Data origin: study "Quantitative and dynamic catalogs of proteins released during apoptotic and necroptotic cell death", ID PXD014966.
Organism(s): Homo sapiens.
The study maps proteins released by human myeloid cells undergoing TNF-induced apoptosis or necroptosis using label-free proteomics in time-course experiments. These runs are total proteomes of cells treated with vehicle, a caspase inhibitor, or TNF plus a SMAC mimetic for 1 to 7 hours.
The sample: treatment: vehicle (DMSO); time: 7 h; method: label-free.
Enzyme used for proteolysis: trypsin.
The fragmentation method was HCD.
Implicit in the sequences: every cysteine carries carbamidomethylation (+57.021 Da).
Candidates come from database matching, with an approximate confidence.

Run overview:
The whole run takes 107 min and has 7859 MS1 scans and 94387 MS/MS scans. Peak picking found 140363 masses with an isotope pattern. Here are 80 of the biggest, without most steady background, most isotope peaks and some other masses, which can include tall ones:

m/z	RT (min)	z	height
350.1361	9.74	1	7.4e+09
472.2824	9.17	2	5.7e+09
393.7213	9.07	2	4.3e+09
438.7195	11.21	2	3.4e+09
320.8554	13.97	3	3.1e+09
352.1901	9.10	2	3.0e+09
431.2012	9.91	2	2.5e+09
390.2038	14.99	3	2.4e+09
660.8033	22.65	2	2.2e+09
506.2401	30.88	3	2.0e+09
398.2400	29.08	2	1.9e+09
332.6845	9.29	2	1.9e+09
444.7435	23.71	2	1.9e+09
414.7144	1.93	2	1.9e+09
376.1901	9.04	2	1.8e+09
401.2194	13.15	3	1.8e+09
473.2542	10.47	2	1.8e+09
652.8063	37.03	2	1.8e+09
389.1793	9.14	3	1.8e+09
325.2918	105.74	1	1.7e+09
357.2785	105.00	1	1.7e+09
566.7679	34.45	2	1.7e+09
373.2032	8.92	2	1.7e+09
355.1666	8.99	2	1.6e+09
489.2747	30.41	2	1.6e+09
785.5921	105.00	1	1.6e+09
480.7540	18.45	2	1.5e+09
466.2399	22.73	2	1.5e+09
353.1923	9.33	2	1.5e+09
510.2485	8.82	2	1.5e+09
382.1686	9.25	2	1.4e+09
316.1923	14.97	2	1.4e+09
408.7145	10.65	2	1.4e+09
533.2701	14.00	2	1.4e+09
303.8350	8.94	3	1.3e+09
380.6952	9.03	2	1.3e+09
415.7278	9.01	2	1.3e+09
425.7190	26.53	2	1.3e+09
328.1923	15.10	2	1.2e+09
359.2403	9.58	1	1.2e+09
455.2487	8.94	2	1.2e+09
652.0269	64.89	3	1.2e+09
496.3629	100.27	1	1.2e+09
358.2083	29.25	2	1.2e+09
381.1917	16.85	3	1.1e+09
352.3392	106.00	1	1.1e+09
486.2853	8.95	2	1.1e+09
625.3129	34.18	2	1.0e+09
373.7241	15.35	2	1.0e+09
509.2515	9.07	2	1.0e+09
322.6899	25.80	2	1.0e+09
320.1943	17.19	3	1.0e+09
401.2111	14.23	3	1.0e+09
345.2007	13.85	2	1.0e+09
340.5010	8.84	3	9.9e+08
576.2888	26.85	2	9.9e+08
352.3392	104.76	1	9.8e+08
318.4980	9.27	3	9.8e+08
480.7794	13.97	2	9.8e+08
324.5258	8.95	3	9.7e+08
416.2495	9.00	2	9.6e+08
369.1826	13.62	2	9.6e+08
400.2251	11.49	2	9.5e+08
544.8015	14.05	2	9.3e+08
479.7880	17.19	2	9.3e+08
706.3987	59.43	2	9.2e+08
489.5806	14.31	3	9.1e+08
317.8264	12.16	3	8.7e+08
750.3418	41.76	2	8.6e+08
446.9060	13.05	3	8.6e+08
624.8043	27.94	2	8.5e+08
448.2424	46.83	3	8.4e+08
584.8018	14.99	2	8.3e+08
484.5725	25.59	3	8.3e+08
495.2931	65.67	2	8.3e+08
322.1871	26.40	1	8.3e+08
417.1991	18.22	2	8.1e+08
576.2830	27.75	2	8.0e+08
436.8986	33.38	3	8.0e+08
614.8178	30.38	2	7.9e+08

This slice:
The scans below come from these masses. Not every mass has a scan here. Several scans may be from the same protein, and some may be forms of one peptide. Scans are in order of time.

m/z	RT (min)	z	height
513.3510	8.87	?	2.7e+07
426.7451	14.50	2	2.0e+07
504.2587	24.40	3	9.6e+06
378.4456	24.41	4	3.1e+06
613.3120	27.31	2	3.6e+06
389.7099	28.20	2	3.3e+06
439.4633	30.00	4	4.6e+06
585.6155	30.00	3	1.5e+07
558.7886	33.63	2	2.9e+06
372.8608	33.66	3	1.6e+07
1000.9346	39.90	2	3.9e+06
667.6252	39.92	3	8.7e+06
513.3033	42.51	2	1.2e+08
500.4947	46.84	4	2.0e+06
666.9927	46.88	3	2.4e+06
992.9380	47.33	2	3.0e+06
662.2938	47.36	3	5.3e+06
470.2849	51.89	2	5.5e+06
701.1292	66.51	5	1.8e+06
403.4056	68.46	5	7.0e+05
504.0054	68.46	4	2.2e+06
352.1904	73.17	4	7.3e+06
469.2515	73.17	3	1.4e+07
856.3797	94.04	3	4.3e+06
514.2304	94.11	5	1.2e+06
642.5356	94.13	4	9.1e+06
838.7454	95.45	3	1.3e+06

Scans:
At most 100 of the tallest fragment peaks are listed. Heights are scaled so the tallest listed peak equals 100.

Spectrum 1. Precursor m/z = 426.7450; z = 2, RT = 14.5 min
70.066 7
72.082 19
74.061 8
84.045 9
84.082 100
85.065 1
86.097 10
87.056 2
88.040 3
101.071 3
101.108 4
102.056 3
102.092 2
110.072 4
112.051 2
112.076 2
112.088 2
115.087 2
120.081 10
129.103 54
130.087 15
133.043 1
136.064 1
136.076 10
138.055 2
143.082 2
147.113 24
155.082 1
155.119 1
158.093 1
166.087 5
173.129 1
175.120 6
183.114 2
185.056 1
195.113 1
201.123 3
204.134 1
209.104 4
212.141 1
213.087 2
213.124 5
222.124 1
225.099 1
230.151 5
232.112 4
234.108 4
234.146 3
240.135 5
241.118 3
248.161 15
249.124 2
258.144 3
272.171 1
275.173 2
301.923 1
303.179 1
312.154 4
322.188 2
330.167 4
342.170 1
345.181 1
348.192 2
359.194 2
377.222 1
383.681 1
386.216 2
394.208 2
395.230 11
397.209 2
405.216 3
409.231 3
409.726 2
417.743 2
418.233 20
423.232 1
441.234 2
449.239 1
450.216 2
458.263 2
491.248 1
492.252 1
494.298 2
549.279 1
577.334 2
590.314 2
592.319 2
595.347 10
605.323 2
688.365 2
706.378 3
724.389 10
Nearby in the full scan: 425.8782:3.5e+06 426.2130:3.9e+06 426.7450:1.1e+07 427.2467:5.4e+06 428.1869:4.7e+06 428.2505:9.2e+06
ID: KETVFTK
How sure: almost certain, 99%
From: Small ribosomal subunit protein uS5 (RPS2, P15880)
Ions assigned: 84.082 Imm-K-NH3, 129.103 y1-H2O, 147.113 y1, 418.233 p-NH3++, 72.082 Imm-V, 130.087 y1-NH3, 248.161 y2, 395.230 y3, 724.389 y6, 595.347 y5, 120.081 Imm-F, 84.045 Imm-E-H2O, 74.061 Imm-T, 240.135 b2-H2O, 230.151 a2, 101.108 a1, 312.154 int(ETV-H2O), 330.167 int(ETV), 102.056 Imm-E, 241.118 b2-NH3, 706.378 b6, 258.144 b2, 494.298 y4, 359.194 b3, 348.192 int(TVF), 441.234 b4-NH3, 577.334 y5-H2O, 417.743 p-H2O++, 458.263 b4, 688.365 b6-H2O, 449.239 int(TVFT), 345.181 b6-NH3++, 377.222 y3-H2O, 342.170 b3-NH3

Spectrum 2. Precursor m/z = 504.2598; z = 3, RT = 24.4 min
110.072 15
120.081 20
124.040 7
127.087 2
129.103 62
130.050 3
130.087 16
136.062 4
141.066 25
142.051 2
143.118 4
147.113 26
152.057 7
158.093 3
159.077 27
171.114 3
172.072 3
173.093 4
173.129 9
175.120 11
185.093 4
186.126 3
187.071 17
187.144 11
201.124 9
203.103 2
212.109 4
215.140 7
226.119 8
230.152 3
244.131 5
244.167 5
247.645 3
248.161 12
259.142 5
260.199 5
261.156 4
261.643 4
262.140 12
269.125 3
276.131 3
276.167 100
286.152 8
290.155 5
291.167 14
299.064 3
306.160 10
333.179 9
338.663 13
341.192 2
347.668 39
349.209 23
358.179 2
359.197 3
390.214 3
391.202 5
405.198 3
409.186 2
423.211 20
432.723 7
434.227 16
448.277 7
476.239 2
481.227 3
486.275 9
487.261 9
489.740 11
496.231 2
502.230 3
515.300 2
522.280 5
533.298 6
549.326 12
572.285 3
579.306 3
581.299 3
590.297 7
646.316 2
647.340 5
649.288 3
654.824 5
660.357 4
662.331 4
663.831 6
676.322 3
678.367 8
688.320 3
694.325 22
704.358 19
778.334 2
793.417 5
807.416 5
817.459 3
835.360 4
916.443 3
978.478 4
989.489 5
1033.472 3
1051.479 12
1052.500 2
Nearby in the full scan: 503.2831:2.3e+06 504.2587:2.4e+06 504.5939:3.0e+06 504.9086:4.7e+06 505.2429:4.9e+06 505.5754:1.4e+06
ID: ERHVGDLGNVTADK
How sure: almost certain, 99%
From: Superoxide dismutase [Cu-Zn] (SOD1, P00441)
Ions assigned: 129.103 y1-H2O, 347.668 b6++, 147.113 y1, 694.325 b6, 423.211 b3, 704.358 y7, 434.227 y4, 130.087 y1-NH3, 110.072 Imm-H, 338.663 b6-H2O++, 262.140 y2, 489.740 b9++, 333.179 y3, 286.152 b2, 432.723 b8++, 533.298 y5, 244.131 y2-H2O, 522.280 b4, 647.340 y6, 989.489 y10, 290.155 b5++, 807.416 b7, 212.109 b3++, 978.478 b9, 261.643 b4++, 405.198 b3-H2O, 676.322 b6-H2O, 481.227 b9-NH3++, 579.306 b5, 269.125 b2-NH3, 409.186 int(HVGD), 203.103 b3-H2O++

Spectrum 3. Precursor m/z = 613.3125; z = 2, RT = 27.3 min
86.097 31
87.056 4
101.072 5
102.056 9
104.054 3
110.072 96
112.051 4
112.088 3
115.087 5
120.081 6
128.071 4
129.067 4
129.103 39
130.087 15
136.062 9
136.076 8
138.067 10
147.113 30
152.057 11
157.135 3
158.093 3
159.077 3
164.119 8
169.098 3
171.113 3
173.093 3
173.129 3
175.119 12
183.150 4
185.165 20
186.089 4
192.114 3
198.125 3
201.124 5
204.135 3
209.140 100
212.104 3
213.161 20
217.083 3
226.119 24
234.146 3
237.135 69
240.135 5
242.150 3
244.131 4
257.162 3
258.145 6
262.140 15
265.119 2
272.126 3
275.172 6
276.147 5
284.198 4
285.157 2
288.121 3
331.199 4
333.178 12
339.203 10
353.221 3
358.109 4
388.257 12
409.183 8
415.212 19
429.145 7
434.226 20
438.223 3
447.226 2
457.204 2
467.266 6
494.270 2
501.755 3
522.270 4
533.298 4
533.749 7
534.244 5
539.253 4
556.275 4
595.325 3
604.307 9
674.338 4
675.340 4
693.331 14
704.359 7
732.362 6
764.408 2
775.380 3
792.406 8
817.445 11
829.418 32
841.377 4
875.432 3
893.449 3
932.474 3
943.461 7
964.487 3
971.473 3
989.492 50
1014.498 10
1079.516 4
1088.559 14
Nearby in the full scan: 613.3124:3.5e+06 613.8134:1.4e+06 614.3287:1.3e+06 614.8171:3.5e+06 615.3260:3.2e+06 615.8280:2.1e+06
Against scan 2, the neutral mass is about 285.15 Da lighter. Shared peaks include that scan's y1, y2, y3, y4, y5, y7 and y10. Shifted by that mass: scan 2's b4 to 237.135 (b2 here), b6 to 409.183 (b4 here), b7 to 522.270 (b5 here), b9 to 693.331 (b7 here).
ID: HVGDLGNVTADK
How sure: almost certain, 99%
From: Superoxide dismutase [Cu-Zn] (SOD1, P00441)
Ions assigned: 209.140 a2, 110.072 Imm-H, 237.135 b2, 989.492 y10, 129.103 y1-H2O, 86.097 Imm-L/I, 147.113 y1, 434.226 y4, 130.087 y1-NH3, 262.140 y2, 1088.559 y11, 693.331 b7, 333.178 y3, 817.445 y8, 604.307 p-H2O++, 409.183 b4, 792.406 b8, 704.359 y7, 201.124 int(VT), 276.147 b3-H2O, 533.298 y5, 522.270 b5, 1079.516 b11, 244.131 y2-H2O, 87.056 Imm-N, 964.487 b10, 438.223 b9-H2O++, 775.380 b8-NH3, 971.473 y10-H2O, 893.449 b9, 173.129 int(VT-CO), 173.093 int(TA), 171.113 int(LG), 875.432 b9-H2O, 932.474 y9, 288.121 int(TAD), 272.126 int(VGD), 764.408 a8, 285.157 int(LGN), 447.226 b9++, 494.270 a5

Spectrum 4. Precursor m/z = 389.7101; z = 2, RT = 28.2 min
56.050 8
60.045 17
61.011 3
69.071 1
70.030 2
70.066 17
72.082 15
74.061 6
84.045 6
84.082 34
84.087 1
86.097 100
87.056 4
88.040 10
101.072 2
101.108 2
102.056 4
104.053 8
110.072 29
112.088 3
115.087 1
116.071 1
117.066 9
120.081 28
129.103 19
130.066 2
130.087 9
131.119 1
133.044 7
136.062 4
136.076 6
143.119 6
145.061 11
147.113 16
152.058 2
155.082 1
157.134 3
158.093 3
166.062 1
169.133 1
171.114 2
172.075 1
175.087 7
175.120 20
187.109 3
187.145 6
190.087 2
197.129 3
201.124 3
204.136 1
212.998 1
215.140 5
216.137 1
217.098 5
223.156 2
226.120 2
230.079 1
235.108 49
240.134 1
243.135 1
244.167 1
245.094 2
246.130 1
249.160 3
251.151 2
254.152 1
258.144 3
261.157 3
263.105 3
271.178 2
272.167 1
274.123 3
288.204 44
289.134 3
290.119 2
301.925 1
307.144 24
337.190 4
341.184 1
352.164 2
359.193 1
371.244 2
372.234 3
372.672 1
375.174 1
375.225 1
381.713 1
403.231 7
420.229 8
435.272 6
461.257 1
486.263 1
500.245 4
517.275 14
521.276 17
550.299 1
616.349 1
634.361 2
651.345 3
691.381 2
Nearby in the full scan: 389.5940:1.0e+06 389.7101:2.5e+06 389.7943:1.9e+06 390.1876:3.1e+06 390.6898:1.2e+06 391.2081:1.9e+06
ID: SGLTLCK
How sure: almost certain, 99%
From: Cathepsin D (CTSD, P07339)
Ions assigned: 86.097 Imm-L/I, 84.082 Imm-K-NH3, 307.144 y2, 129.103 y1-H2O, 60.045 a1, 521.276 y4, 147.113 y1, 145.061 b2, 130.087 y1-NH3, 117.066 a2, 420.229 y3, 133.044 Imm-C(cam), 74.061 Imm-T, 337.190 y6-H2O++, 258.144 b3, 289.134 y2-H2O, 634.361 y5, 691.381 y6, 290.119 y2-NH3, 101.108 Imm-K, 240.134 b3-H2O, 375.174 int(TLC), 341.184 b4-H2O, 359.193 b4, 616.349 y5-H2O

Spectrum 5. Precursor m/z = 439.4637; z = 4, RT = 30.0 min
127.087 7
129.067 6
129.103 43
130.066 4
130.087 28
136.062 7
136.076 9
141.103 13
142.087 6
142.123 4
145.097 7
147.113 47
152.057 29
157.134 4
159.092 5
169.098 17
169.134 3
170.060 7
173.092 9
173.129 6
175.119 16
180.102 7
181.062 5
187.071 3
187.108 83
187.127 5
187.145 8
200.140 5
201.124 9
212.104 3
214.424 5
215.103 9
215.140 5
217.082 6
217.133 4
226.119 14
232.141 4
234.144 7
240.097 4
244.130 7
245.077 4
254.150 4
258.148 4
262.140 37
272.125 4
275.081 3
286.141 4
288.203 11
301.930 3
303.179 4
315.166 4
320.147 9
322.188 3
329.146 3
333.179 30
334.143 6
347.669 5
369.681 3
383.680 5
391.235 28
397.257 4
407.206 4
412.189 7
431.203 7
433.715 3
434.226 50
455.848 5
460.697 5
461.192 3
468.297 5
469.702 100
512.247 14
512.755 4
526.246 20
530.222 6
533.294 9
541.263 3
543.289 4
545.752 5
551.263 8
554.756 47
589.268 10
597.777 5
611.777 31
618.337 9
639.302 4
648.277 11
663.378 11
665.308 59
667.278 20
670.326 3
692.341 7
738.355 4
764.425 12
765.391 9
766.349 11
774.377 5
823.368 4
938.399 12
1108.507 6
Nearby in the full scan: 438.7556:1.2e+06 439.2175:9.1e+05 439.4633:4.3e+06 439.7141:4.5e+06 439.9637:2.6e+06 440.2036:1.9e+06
Against scan 2, this peptide measures about 244.07 Da heavier. Recurring here: that scan's y1, y2, y3, y4 and y5. Moved by the same mass, divided by the ion's charge: that scan's b2 to 530.222 (b4 here), b3 to 667.278 (b5 here), b3++ to 334.143 (b5++ here), b4 to 766.349 (b6 here), b4++ to 383.680 (b6++ here).
ID: DEERHVGDLGNVTADK
How sure: almost certain, 99%
From: Superoxide dismutase [Cu-Zn] (SOD1, P00441)
Ions assigned: 469.702 b8++, 434.226 y4, 147.113 y1, 554.756 b10++, 129.103 y1-H2O, 262.140 y2, 611.777 b11++, 333.179 y3, 130.087 y1-NH3, 526.246 b9++, 667.278 b5, 938.399 b8, 766.349 b6, 533.294 y5, 201.124 int(VT), 173.092 int(TA), 145.097 int(TA-CO), 244.130 y2-H2O, 412.189 b7++, 173.129 int(VT-CO), 530.222 b4, 1108.507 b10, 217.082 a2, 334.143 b5++, 460.697 b8-H2O++, 545.752 b10-H2O++, 383.680 b6++, 245.077 b2, 823.368 b7, 258.148 y5-H2O++, 315.166 y3-H2O, 738.355 b14-H2O++, 286.141 int(GDL), 272.125 int(VGD), 461.192 b8-NH3++, 187.071 int(AD)

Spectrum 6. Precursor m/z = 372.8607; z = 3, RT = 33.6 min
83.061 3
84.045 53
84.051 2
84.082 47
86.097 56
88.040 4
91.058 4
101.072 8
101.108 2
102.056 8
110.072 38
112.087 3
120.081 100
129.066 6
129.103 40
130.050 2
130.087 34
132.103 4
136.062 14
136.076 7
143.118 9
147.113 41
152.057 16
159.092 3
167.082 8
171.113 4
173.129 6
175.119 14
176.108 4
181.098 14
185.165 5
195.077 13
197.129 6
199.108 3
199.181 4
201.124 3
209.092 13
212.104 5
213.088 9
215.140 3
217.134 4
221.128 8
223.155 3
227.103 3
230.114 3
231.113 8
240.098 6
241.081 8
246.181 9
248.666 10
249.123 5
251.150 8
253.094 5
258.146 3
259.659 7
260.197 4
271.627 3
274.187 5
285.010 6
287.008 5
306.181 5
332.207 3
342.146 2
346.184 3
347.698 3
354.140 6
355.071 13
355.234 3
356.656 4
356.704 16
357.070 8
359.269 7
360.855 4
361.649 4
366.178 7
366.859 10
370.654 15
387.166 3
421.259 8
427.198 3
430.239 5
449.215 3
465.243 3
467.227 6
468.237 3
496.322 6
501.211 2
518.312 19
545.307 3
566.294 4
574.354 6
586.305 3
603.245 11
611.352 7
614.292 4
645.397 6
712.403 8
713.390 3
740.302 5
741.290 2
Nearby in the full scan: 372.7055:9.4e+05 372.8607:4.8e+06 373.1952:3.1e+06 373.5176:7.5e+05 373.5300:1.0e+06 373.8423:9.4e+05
ID: QEFTDHLVK
How sure: almost certain, 99%
From: Small ribosomal subunit protein uS5 (RPS2, P15880)
Ions assigned: 120.081 Imm-F, 86.097 Imm-L/I, 84.045 Imm-E-H2O, 84.082 Imm-K-NH3, 147.113 y1, 129.103 y1-H2O, 110.072 Imm-H, 130.087 y1-NH3, 356.704 y6++, 370.654 b6-H2O++, 603.245 b5-H2O, 366.859 p-H2O+++, 248.666 y4++, 246.181 y2, 251.150 int(HL), 712.403 y6, 231.113 int(FT-H2O), 102.056 Imm-E, 241.081 b2-NH3, 101.072 a1, 221.128 int(FT-CO), 611.352 y5, 366.178 int(DHL), 359.269 y3, 496.322 y4, 467.227 int(TDHL), 240.098 b2-H2O, 354.140 int(TDH), 740.302 b6-H2O, 306.181 y5++, 249.123 int(FT), 430.239 y7++, 253.094 int(DH), 88.040 Imm-D, 347.698 y6-H2O++, 387.166 b3-H2O, 223.155 int(HL-CO), 230.114 a2, 427.198 b7-H2O++, 465.243 int(DHLV), 101.108 Imm-K, 741.290 b6-NH3, 501.211 int(FTDH)

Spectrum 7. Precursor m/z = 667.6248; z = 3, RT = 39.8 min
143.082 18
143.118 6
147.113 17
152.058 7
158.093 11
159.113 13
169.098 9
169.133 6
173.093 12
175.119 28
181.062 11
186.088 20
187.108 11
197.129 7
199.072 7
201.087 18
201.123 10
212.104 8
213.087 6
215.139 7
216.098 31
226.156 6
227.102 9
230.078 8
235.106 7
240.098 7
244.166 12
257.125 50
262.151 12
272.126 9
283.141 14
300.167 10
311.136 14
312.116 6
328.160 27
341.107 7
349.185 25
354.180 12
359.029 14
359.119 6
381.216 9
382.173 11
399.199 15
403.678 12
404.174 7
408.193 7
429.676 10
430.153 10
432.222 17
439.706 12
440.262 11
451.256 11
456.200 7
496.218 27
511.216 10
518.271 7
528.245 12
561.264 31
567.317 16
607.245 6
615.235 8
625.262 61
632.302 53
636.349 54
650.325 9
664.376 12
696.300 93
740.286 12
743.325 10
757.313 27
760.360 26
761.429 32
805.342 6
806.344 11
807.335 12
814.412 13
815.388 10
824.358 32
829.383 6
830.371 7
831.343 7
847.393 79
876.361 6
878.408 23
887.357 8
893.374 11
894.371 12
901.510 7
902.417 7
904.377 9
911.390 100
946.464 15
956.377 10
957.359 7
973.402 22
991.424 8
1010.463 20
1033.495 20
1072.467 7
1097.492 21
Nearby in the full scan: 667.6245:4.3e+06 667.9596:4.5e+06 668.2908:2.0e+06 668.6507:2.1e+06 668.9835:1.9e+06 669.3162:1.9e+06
ID: AANAAENDFSVSQAEM(+15.99)SSR
How sure: almost certain, 99%
From: ATP-binding cassette sub-family F member 1 (ABCF1, Q8NE71)
Ions assigned: 911.390 y8, 696.300 y6, 847.393 y8-CH4SO, 625.262 y5, 632.302 y6-CH4SO, 257.125 b3, 824.358 y7, 216.098 int(SQ), 561.264 y5-CH4SO, 175.119 y1, 496.218 y4, 757.313 b8, 328.160 b4, 760.360 y7-CH4SO, 349.185 y3, 973.402 b10-H2O, 1097.492 y10, 1033.495 y10-CH4SO, 1010.463 y9, 186.088 int(AN), 201.087 int(AE), 143.082 b2, 432.222 y4-CH4SO, 399.199 b5, 946.464 y9-CH4SO, 311.136 b4-NH3, 159.113 int(SV-CO), 403.678 y7-H2O++, 894.371 y8-NH3, 807.335 y7-NH3, 528.245 b6, 173.093 int(AE-CO), 262.151 y2, 740.286 b8-NH3, 158.093 y1-NH3, 187.108 int(SV), 382.173 b5-NH3, 806.344 y7-H2O, 893.374 y8-H2O, 511.216 b6-NH3, 300.167 a4, 272.126 int(AAE), 904.377 b9, 169.098 int(SV-H2O), 230.078 int(ND), 887.357 b9-NH3, 456.200 y8++, 341.107 int(END-H2O), 240.098 b3-NH3, 1072.467 b11-H2O, 404.174 y7-NH3++, 359.119 int(END), 607.245 y5-H2O

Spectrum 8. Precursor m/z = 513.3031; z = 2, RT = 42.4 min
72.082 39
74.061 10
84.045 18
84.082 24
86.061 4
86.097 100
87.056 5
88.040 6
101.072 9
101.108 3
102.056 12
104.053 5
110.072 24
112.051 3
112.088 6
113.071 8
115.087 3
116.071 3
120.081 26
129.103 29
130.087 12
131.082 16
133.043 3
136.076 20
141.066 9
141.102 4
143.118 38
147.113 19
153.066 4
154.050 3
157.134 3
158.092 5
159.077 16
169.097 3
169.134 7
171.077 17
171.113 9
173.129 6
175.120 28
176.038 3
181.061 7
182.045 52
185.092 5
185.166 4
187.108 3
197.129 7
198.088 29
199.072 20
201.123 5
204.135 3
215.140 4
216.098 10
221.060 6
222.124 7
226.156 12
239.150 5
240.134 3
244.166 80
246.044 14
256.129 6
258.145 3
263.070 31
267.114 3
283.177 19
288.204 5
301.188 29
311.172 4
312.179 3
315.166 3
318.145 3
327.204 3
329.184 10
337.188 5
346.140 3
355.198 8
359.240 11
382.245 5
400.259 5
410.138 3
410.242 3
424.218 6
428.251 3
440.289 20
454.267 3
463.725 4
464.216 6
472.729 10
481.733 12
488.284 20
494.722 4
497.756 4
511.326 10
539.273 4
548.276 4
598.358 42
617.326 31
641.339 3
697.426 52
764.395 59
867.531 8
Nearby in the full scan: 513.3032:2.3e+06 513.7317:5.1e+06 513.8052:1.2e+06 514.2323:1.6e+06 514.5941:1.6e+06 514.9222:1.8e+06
ID: GTGIVSAPVPK
How sure: almost certain, 99%
From: Small ribosomal subunit protein uS5 (RPS2, P15880)
Ions assigned: 86.097 Imm-L/I, 244.166 y2, 697.426 y7, 598.358 y6, 72.082 Imm-V, 198.088 b3-H2O, 301.188 a4, 129.103 y1-H2O, 84.082 Imm-K-NH3, 440.289 y4, 147.113 y1, 131.082 a2, 159.077 b2, 130.087 y1-NH3, 226.156 y2-H2O, 329.184 b4, 511.326 y5, 216.098 b3, 74.061 Imm-T, 141.066 b2-H2O, 355.198 int(VSAP), 867.531 y9, 256.129 int(SAP), 400.259 a5, 311.172 b4-H2O, 258.145 int(VSA), 101.108 Imm-K, 410.242 b5-H2O, 240.134 int(VSA-H2O), 428.251 b5
Apparently also in the isolation window: DM(+15.99)FEEALR (2+), giving 175.120 y1, 263.070 b2, 288.204 y2, 359.240 y3, 410.138 b3, 488.284 y4, 617.326 y5, 764.395 y6

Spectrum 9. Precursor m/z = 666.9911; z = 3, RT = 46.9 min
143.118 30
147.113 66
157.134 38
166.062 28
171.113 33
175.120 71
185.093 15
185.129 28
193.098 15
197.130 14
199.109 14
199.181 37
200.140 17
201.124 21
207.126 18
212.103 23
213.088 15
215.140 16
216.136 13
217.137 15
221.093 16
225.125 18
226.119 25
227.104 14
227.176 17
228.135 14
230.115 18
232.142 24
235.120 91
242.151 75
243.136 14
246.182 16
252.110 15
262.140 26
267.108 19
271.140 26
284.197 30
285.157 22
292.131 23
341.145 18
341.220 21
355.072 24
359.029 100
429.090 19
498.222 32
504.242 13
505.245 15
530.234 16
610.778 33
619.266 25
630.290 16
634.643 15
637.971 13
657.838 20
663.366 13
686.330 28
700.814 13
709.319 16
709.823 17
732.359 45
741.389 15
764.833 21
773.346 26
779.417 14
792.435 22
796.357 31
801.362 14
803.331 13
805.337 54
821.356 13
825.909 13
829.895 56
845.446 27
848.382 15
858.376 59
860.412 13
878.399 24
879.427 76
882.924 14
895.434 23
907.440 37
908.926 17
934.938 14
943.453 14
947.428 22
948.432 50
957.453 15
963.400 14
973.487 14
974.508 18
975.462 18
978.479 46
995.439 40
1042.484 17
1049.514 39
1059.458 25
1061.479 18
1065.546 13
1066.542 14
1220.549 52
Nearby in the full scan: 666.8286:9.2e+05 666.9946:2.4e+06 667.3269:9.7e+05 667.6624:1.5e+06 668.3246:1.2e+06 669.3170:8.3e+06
ID: PHNGLLFPQHGDYQYGR
How sure: almost certain, 99%
From: Solute carrier family 35 member E1 (SLC35E1, Q96K37)
Ions assigned: 235.120 b2, 175.120 y1, 858.376 y7, 1220.549 y10, 995.439 y8, 610.778 y10++, 498.222 y8++, 284.197 int(GLL), 686.330 y5, 262.140 y4++, 232.142 y2, 285.157 int(NGL), 207.126 a2, 634.643 y16+++, 779.417 b7, 882.924 y15++, 801.362 y6, 825.909 y14++

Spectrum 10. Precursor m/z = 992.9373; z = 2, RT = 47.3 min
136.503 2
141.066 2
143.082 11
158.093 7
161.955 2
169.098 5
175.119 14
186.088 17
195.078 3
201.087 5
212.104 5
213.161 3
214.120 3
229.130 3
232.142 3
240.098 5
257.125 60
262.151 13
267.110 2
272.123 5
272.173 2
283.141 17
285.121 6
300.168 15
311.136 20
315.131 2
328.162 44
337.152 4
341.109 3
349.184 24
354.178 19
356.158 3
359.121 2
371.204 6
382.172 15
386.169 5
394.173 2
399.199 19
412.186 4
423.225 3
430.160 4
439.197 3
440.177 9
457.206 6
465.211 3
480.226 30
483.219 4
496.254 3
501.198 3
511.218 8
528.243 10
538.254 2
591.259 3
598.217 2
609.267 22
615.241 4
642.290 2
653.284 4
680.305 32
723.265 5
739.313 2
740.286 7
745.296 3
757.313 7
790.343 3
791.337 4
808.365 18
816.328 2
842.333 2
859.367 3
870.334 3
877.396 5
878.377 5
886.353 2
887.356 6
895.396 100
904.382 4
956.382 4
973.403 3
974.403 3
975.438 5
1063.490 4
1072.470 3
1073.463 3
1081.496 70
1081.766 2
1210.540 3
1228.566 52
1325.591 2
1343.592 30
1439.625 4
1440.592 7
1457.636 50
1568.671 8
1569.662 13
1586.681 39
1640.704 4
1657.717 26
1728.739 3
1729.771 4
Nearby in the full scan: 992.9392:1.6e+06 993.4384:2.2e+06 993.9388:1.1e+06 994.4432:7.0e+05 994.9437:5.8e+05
Compared with scan 7, this peptide measures about 15.99 Da lighter. Shared peaks include scan 7's b4, b5, b6, b8, b9, y1, y2 and y3. Moved by the same mass: scan 7's y4 to 480.226, y5 to 609.267, y6 to 680.305, y7 to 808.365, y8 to 895.396.
ID: AANAAENDFSVSQAEMSSR
How sure: almost certain, 99%
From: ATP-binding cassette sub-family F member 1 (ABCF1, Q8NE71)
Ions assigned: 895.396 y8, 1081.496 y10, 257.125 b3, 1228.566 y11, 1457.636 y13, 328.162 b4, 1586.681 y14, 680.305 y6, 480.226 y4, 1343.592 y12, 1657.717 y15, 349.184 y3, 609.267 y5, 311.136 b4-NH3, 399.199 b5, 808.365 y7, 186.088 int(AN), 300.168 a4, 382.172 b5-NH3, 175.119 y1, 262.151 y2, 1569.662 y14-NH3, 143.082 b2, 528.243 b6, 1568.671 y14-H2O, 511.218 b6-NH3, 740.286 b8-NH3, 158.093 y1-NH3, 757.313 b8, 371.204 a5, 887.356 b9-NH3, 272.123 int(AAE), 201.087 int(AE), 240.098 b3-NH3, 386.169 int(NAAE), 878.377 y8-NH3, 430.160 int(AEND), 1063.490 y10-H2O, 1640.704 y15-NH3, 791.337 y7-NH3, 904.382 b9, 1439.625 y13-H2O, 229.130 a3, 1728.739 y16, 1073.463 b11-NH3, 974.403 b10-H2O 13C, 341.109 int(END-H2O), 1072.470 b11-H2O, 973.403 b10-H2O, 591.259 y5-H2O, 1325.591 y12-H2O, 359.121 int(END), 642.290 b7, 315.131 int(AEN)

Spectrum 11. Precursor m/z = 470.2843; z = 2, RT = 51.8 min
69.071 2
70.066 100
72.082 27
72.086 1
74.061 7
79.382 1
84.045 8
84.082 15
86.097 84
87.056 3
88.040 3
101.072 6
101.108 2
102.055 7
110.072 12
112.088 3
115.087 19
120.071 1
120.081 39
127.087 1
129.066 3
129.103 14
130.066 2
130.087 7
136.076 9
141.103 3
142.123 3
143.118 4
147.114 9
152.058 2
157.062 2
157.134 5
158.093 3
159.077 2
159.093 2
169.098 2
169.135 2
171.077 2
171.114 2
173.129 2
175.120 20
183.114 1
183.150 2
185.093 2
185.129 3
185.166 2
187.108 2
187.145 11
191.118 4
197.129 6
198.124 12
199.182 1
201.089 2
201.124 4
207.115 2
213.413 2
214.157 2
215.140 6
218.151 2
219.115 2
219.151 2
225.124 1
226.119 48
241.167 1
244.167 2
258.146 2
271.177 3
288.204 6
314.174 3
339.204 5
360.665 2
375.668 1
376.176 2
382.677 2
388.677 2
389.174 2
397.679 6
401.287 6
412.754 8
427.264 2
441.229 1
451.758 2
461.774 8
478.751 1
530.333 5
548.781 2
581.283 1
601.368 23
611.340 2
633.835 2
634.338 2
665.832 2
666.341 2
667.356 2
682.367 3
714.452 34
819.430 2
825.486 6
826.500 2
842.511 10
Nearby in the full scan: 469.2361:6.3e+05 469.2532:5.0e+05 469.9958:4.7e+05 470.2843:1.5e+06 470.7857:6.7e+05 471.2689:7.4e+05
ID: PQIAEIIR
How sure: almost certain, 99%
From: Pumilio homolog 3 (PUM3, Q15397)
Ions assigned: 70.066 Imm-P, 86.097 Imm-L/I, 226.119 b2, 714.452 y6, 601.368 y5, 175.120 y1, 198.124 a2, 842.511 y7, 84.045 Imm-E-H2O, 412.754 y7-H2O++, 461.774 p-NH3++, 102.055 Imm-E, 825.486 y7-NH3, 401.287 y3, 101.072 Imm-Q, 288.204 y2, 530.333 y4, 339.204 b3, 157.134 int(IA-CO), 158.093 y1-NH3, 271.177 y2-NH3, 112.088 Imm-R-NH3, 314.174 int(IAE), 185.129 int(IA), 201.089 int(AE)

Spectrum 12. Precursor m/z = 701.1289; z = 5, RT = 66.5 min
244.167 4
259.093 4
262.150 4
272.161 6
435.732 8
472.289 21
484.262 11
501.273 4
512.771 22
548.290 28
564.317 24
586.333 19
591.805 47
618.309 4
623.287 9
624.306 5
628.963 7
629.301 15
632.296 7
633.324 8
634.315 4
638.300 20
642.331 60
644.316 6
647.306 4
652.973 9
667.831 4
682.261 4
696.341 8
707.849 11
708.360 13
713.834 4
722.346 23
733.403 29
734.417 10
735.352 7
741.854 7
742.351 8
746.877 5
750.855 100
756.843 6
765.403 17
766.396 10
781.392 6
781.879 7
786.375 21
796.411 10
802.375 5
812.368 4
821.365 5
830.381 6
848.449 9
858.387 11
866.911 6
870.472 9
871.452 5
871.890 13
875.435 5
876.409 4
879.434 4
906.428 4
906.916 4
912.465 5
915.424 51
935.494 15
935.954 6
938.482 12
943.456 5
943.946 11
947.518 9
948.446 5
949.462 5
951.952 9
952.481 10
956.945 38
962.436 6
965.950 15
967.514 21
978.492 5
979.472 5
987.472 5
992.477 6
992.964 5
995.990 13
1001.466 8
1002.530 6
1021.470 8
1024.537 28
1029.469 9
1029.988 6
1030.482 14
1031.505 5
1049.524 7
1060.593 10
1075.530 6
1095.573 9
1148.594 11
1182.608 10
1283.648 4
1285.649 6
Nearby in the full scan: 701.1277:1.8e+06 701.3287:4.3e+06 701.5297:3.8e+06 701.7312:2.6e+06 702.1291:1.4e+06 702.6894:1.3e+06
ID: GLTEGLHGFHVHEFGD(-18.01)NTAGCTSAGPHFNPLSR
How sure: more likely than not, 75%
Lower-ranked matches: GLTEGLHGFHVHEFGDNT(-18.01)AGCTSAGPHFNPLSR (less likely, 5%)
Positional isomers that this scan does not fully resolve.
From: Superoxide dismutase [Cu-Zn] (SOD1, P00441)
Ions assigned for the leading candidate: 750.855 y14++, 642.331 y12++, 915.424 b17++, 591.805 y11++, 956.945 b18-H2O++, 733.403 y6, 1024.537 y9, 548.290 y10++, 722.346 y13++, 512.771 y9++, 967.514 y8, 786.375 y15++, 472.289 y4, 586.333 y5, 965.950 b18++, 1030.482 b20++ 13C, 1148.594 b11, 707.849 b13++, 484.262 y8++, 1182.608 y11, 1095.573 y10, 633.324 y12-H2O++, 1021.470 b20-NH3++, 1001.466 b19++, 435.732 y7++, 742.351 y14-NH3++, 1049.524 b10, 741.854 y14-H2O++, 1029.988 b20++, 962.436 y19-NH3++, 781.392 b14++, 1285.649 b12, 272.161 b3, 992.964 b19-NH3++, 912.465 b9, 1031.505 b10-H2O, 634.315 b12-H2O++, 906.916 b17-NH3++, 244.167 a3, 906.428 b17-H2O++, 1283.648 y12, 262.150 y2, 713.834 y13-NH3++

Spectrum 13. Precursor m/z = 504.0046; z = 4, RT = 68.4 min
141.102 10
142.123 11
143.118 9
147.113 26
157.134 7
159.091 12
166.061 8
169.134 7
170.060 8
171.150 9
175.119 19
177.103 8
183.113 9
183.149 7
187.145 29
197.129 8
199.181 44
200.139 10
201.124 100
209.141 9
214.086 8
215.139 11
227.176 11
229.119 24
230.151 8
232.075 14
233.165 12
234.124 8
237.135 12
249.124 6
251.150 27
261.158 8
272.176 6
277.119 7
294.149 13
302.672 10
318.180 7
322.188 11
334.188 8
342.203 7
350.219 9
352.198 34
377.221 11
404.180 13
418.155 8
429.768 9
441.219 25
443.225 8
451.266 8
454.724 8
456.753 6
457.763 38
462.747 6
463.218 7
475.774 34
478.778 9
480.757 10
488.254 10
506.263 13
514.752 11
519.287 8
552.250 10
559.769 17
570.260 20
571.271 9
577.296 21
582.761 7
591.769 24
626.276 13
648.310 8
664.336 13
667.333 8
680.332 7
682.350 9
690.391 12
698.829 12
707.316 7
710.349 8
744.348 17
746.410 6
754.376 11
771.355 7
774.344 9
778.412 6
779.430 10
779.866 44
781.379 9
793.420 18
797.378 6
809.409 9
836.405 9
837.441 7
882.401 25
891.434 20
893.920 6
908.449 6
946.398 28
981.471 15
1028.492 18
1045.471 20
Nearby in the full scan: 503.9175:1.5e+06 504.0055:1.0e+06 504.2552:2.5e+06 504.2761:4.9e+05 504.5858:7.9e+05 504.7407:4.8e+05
ID: LLDIACWIHHKYNSDK
How sure: almost certain, 99%
From: Cathepsin D (CTSD, P07339)
Ions assigned: 199.181 a2, 779.866 y12++, 147.113 y1, 891.434 y7, 1028.492 y8, 744.348 y11++, 626.276 y5, 664.336 y10++, 159.091 Imm-W, 754.376 y6, 514.752 y8++, 227.176 b2, 836.405 y13++, 418.155 int(ACW), 443.225 y10+++, 463.218 y4, 771.355 y12-NH3++, 342.203 b3, 893.920 y14++
Apparently also in the isolation window: LTLHVGDGFEFM(+15.99)K (3+), giving 215.139 b2, 294.149 y2, 441.219 y3, 570.260 y4, 793.420 b8, 946.398 y8, 1045.471 y9

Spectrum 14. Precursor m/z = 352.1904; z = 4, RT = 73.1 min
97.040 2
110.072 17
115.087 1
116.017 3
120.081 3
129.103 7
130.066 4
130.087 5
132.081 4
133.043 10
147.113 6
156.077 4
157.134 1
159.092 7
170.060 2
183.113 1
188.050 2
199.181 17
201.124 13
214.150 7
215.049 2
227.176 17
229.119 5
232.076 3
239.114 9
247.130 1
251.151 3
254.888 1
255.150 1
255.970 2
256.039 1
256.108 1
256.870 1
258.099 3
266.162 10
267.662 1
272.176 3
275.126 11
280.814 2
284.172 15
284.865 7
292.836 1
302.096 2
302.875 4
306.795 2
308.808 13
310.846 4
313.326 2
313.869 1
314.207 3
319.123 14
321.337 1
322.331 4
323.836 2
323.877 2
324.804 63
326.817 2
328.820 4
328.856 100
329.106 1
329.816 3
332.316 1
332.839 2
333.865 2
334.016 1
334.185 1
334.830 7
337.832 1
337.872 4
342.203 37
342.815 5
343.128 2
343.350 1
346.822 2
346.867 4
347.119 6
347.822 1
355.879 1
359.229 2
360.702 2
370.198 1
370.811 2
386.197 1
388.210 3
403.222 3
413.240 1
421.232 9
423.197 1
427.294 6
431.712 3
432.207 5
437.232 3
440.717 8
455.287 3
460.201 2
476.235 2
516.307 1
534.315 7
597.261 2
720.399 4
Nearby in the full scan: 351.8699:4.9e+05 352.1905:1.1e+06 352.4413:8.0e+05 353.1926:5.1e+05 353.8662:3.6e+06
Against scan 13, the neutral mass is about 607.26 Da lighter. The peaks in common include that scan's b2, b3 and y1. Shifted by that mass, divided by the ion's charge: scan 13's y7 to 284.172 (y2 here), y8 to 421.232 (y3 here), y10++ to 360.702 (y5++ here), y11++ to 440.717 (y6++ here), y12++ to 476.235 (y7++ here).
ID: LLDIACWIHHK
How sure: almost certain, 99%
From: Cathepsin D (CTSD, P07339)
Ions assigned: 342.203 b3, 227.176 b2, 110.072 Imm-H, 199.181 a2, 284.172 y2, 266.162 y2-H2O, 133.043 Imm-C(cam), 421.232 y3, 440.717 y6++, 129.103 y1-H2O, 534.315 y4, 159.092 Imm-W, 147.113 y1, 427.294 a4, 130.087 y1-NH3, 432.207 y6-NH3++, 720.399 y5, 388.210 int(IHH), 455.287 b4, 403.222 y3-H2O, 437.232 int(WIH), 314.207 a3, 360.702 y5++, 476.235 y7++, 460.201 int(CWI), 597.261 int(CWIH), 267.662 y4++, 516.307 y4-H2O, 413.240 int(LDIA)

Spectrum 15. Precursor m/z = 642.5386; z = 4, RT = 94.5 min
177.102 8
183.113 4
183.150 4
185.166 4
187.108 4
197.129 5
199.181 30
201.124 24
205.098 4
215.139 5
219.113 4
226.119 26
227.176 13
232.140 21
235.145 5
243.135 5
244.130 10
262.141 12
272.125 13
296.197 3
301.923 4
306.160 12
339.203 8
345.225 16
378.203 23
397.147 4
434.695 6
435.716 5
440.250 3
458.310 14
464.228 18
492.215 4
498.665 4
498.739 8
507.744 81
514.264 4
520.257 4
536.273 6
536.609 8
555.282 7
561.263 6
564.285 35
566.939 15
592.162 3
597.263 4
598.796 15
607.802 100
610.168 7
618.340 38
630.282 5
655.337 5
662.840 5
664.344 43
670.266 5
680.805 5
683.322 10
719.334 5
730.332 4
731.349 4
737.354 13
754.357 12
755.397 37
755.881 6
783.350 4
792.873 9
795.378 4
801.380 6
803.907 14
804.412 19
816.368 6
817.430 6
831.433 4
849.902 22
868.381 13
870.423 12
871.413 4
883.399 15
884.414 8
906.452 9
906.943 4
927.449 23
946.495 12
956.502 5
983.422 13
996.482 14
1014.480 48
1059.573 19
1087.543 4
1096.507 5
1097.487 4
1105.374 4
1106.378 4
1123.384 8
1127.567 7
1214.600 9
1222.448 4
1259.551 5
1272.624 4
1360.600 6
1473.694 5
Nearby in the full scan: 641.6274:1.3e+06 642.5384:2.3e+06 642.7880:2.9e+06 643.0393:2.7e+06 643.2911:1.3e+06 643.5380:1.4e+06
ID: DGVADVSIEDSVISLSGDHCIIGR and an iron(III) ion in place of three protons (+52.911 Da), position not fixed by the fragments
How sure: highly likely, 90%
From: Superoxide dismutase [Cu-Zn] (SOD1, P00441)
Ions assigned: 607.802 y11++, 507.744 y9++, 1014.480 y9, 664.344 y12++, 618.340 y5, 755.397 y6, 564.285 y10++, 199.181 int(II-CO), 201.124 int(SI), 927.449 y8, 378.203 y6++, 232.140 y2, 464.228 y8++, 345.225 y3, 598.796 y11-H2O++, 458.310 y4, 272.125 b3, 227.176 int(II), 870.423 y7, 244.130 a3, 1214.600 y11, 1123.384 b11-H2O, 498.739 y9-H2O++, 555.282 y10-H2O++, 610.168 b6, 1127.567 y10, 243.135 int(IE), 215.139 int(IE-CO), 435.716 y7++, 655.337 y12-H2O++, 183.113 int(SI-H2O), 397.147 int(SGDH), 187.108 int(VS), 1222.448 b12-H2O, 592.162 b6-H2O

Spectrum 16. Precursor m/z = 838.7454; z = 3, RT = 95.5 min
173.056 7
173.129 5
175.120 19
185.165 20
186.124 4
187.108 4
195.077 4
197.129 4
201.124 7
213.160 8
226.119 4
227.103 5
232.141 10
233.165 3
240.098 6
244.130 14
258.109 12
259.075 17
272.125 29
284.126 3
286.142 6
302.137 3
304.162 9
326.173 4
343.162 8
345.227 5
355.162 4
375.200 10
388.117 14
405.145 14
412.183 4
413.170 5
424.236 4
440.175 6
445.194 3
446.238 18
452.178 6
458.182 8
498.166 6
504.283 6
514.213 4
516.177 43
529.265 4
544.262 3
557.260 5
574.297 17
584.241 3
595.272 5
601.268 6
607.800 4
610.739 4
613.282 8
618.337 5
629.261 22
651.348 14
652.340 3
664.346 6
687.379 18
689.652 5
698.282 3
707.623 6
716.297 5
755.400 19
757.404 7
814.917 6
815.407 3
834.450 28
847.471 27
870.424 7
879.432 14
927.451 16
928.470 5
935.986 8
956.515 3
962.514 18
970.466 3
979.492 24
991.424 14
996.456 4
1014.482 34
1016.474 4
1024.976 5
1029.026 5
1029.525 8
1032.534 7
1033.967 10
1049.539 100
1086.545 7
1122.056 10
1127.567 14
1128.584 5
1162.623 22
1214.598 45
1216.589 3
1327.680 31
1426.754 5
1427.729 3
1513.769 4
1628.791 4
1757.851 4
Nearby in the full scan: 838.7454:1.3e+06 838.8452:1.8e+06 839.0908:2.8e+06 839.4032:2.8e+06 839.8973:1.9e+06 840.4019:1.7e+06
Against scan 15, this peptide measures about 52.91 Da lighter. The peaks in common include that scan's y6, y7, y8, y9, y10, y11, y11++ and y12++. Shifted by that mass: that scan's b6 to 557.260.
ID: DGVADVSIEDSVISLSGDHCIIGR
How sure: almost certain, 99%
From: Superoxide dismutase [Cu-Zn] (SOD1, P00441)
Ions assigned: 1214.598 y11, 1014.482 y9, 1327.680 y12, 272.125 b3, 979.492 y18++, 755.400 y6, 175.120 y1, 927.451 y8, 244.130 a3, 879.432 y16++, 1127.567 y10, 1122.056 y21++, 232.141 y2, 458.182 b5, 343.162 b4, 935.986 y17++, 1029.525 y19++ 13C, 757.404 y14++, 1086.545 y20++, 173.056 b2, 870.424 y7, 664.346 y12++, 814.917 y15++, 440.175 b5-H2O, 286.142 int(VAD), 345.227 y3, 1029.026 y19++, 1426.754 y13, 557.260 b6, 618.337 y5, 607.800 y11++, 1628.791 y15, 1513.769 y14, 1757.851 y16, 529.265 a6, 284.126 int(DVS-H2O), 302.137 int(DVS), 445.194 int(SIED)

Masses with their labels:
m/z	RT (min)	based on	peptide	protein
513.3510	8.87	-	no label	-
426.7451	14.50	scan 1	KETVFTK	RPS2
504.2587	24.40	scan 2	ERHVGDLGNVTADK	SOD1
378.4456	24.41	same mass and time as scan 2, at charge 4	ERHVGDLGNVTADK	SOD1
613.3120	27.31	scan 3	HVGDLGNVTADK	SOD1
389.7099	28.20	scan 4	SGLTLCK	CTSD
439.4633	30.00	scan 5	DEERHVGDLGNVTADK	SOD1
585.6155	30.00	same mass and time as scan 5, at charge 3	DEERHVGDLGNVTADK	SOD1
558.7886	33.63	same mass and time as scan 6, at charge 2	QEFTDHLVK	RPS2
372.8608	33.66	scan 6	QEFTDHLVK	RPS2
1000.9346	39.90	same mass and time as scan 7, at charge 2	AANAAENDFSVSQAEM(+15.99)SSR	ABCF1
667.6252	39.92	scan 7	AANAAENDFSVSQAEM(+15.99)SSR	ABCF1
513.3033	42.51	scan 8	GTGIVSAPVPK	RPS2
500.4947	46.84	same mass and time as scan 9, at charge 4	PHNGLLFPQHGDYQYGR	SLC35E1
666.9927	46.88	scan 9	PHNGLLFPQHGDYQYGR	SLC35E1
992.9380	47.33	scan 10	AANAAENDFSVSQAEMSSR	ABCF1
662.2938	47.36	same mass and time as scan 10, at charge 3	AANAAENDFSVSQAEMSSR	ABCF1
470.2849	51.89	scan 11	PQIAEIIR	PUM3
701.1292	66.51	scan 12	GLTEGLHGFHVHEFGD(-18.01)NTAGCTSAGPHFNPLSR (site uncertain)	SOD1
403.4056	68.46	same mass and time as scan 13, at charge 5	LLDIACWIHHKYNSDK	CTSD
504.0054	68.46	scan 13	LLDIACWIHHKYNSDK	CTSD
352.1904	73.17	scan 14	LLDIACWIHHK	CTSD
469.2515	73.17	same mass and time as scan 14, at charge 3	LLDIACWIHHK	CTSD
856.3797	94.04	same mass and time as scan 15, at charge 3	DGVADVSIEDSVISLSGDHCIIGR with an iron(III) ion in place of three protons (+52.911 Da); the site is not settled	SOD1
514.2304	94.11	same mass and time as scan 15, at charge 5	DGVADVSIEDSVISLSGDHCIIGR with an iron(III) ion in place of three protons (+52.911 Da); the site is not settled	SOD1
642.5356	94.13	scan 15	DGVADVSIEDSVISLSGDHCIIGR + an iron(III) ion in place of three protons (+52.911 Da) (site open)	SOD1
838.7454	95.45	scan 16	DGVADVSIEDSVISLSGDHCIIGR	SOD1

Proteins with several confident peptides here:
- Scans 1, 6 and 8: 3 peptides of Small ribosomal subunit protein uS5 (RPS2, P15880). These scans cover residues 201-211, 257-263 and 267-275 of its 293 residues.
- Scans 2, 3, 5, 12, 15 and 16: 5 peptides of Superoxide dismutase [Cu-Zn] (SOD1, P00441). These scans cover residues 38-70 and 77-116 of its 154 residues.
- Scans 4, 13 and 14: 3 peptides of Cathepsin D (CTSD, P07339). These scans cover residues 112-127 and 281-287 of its 412 residues.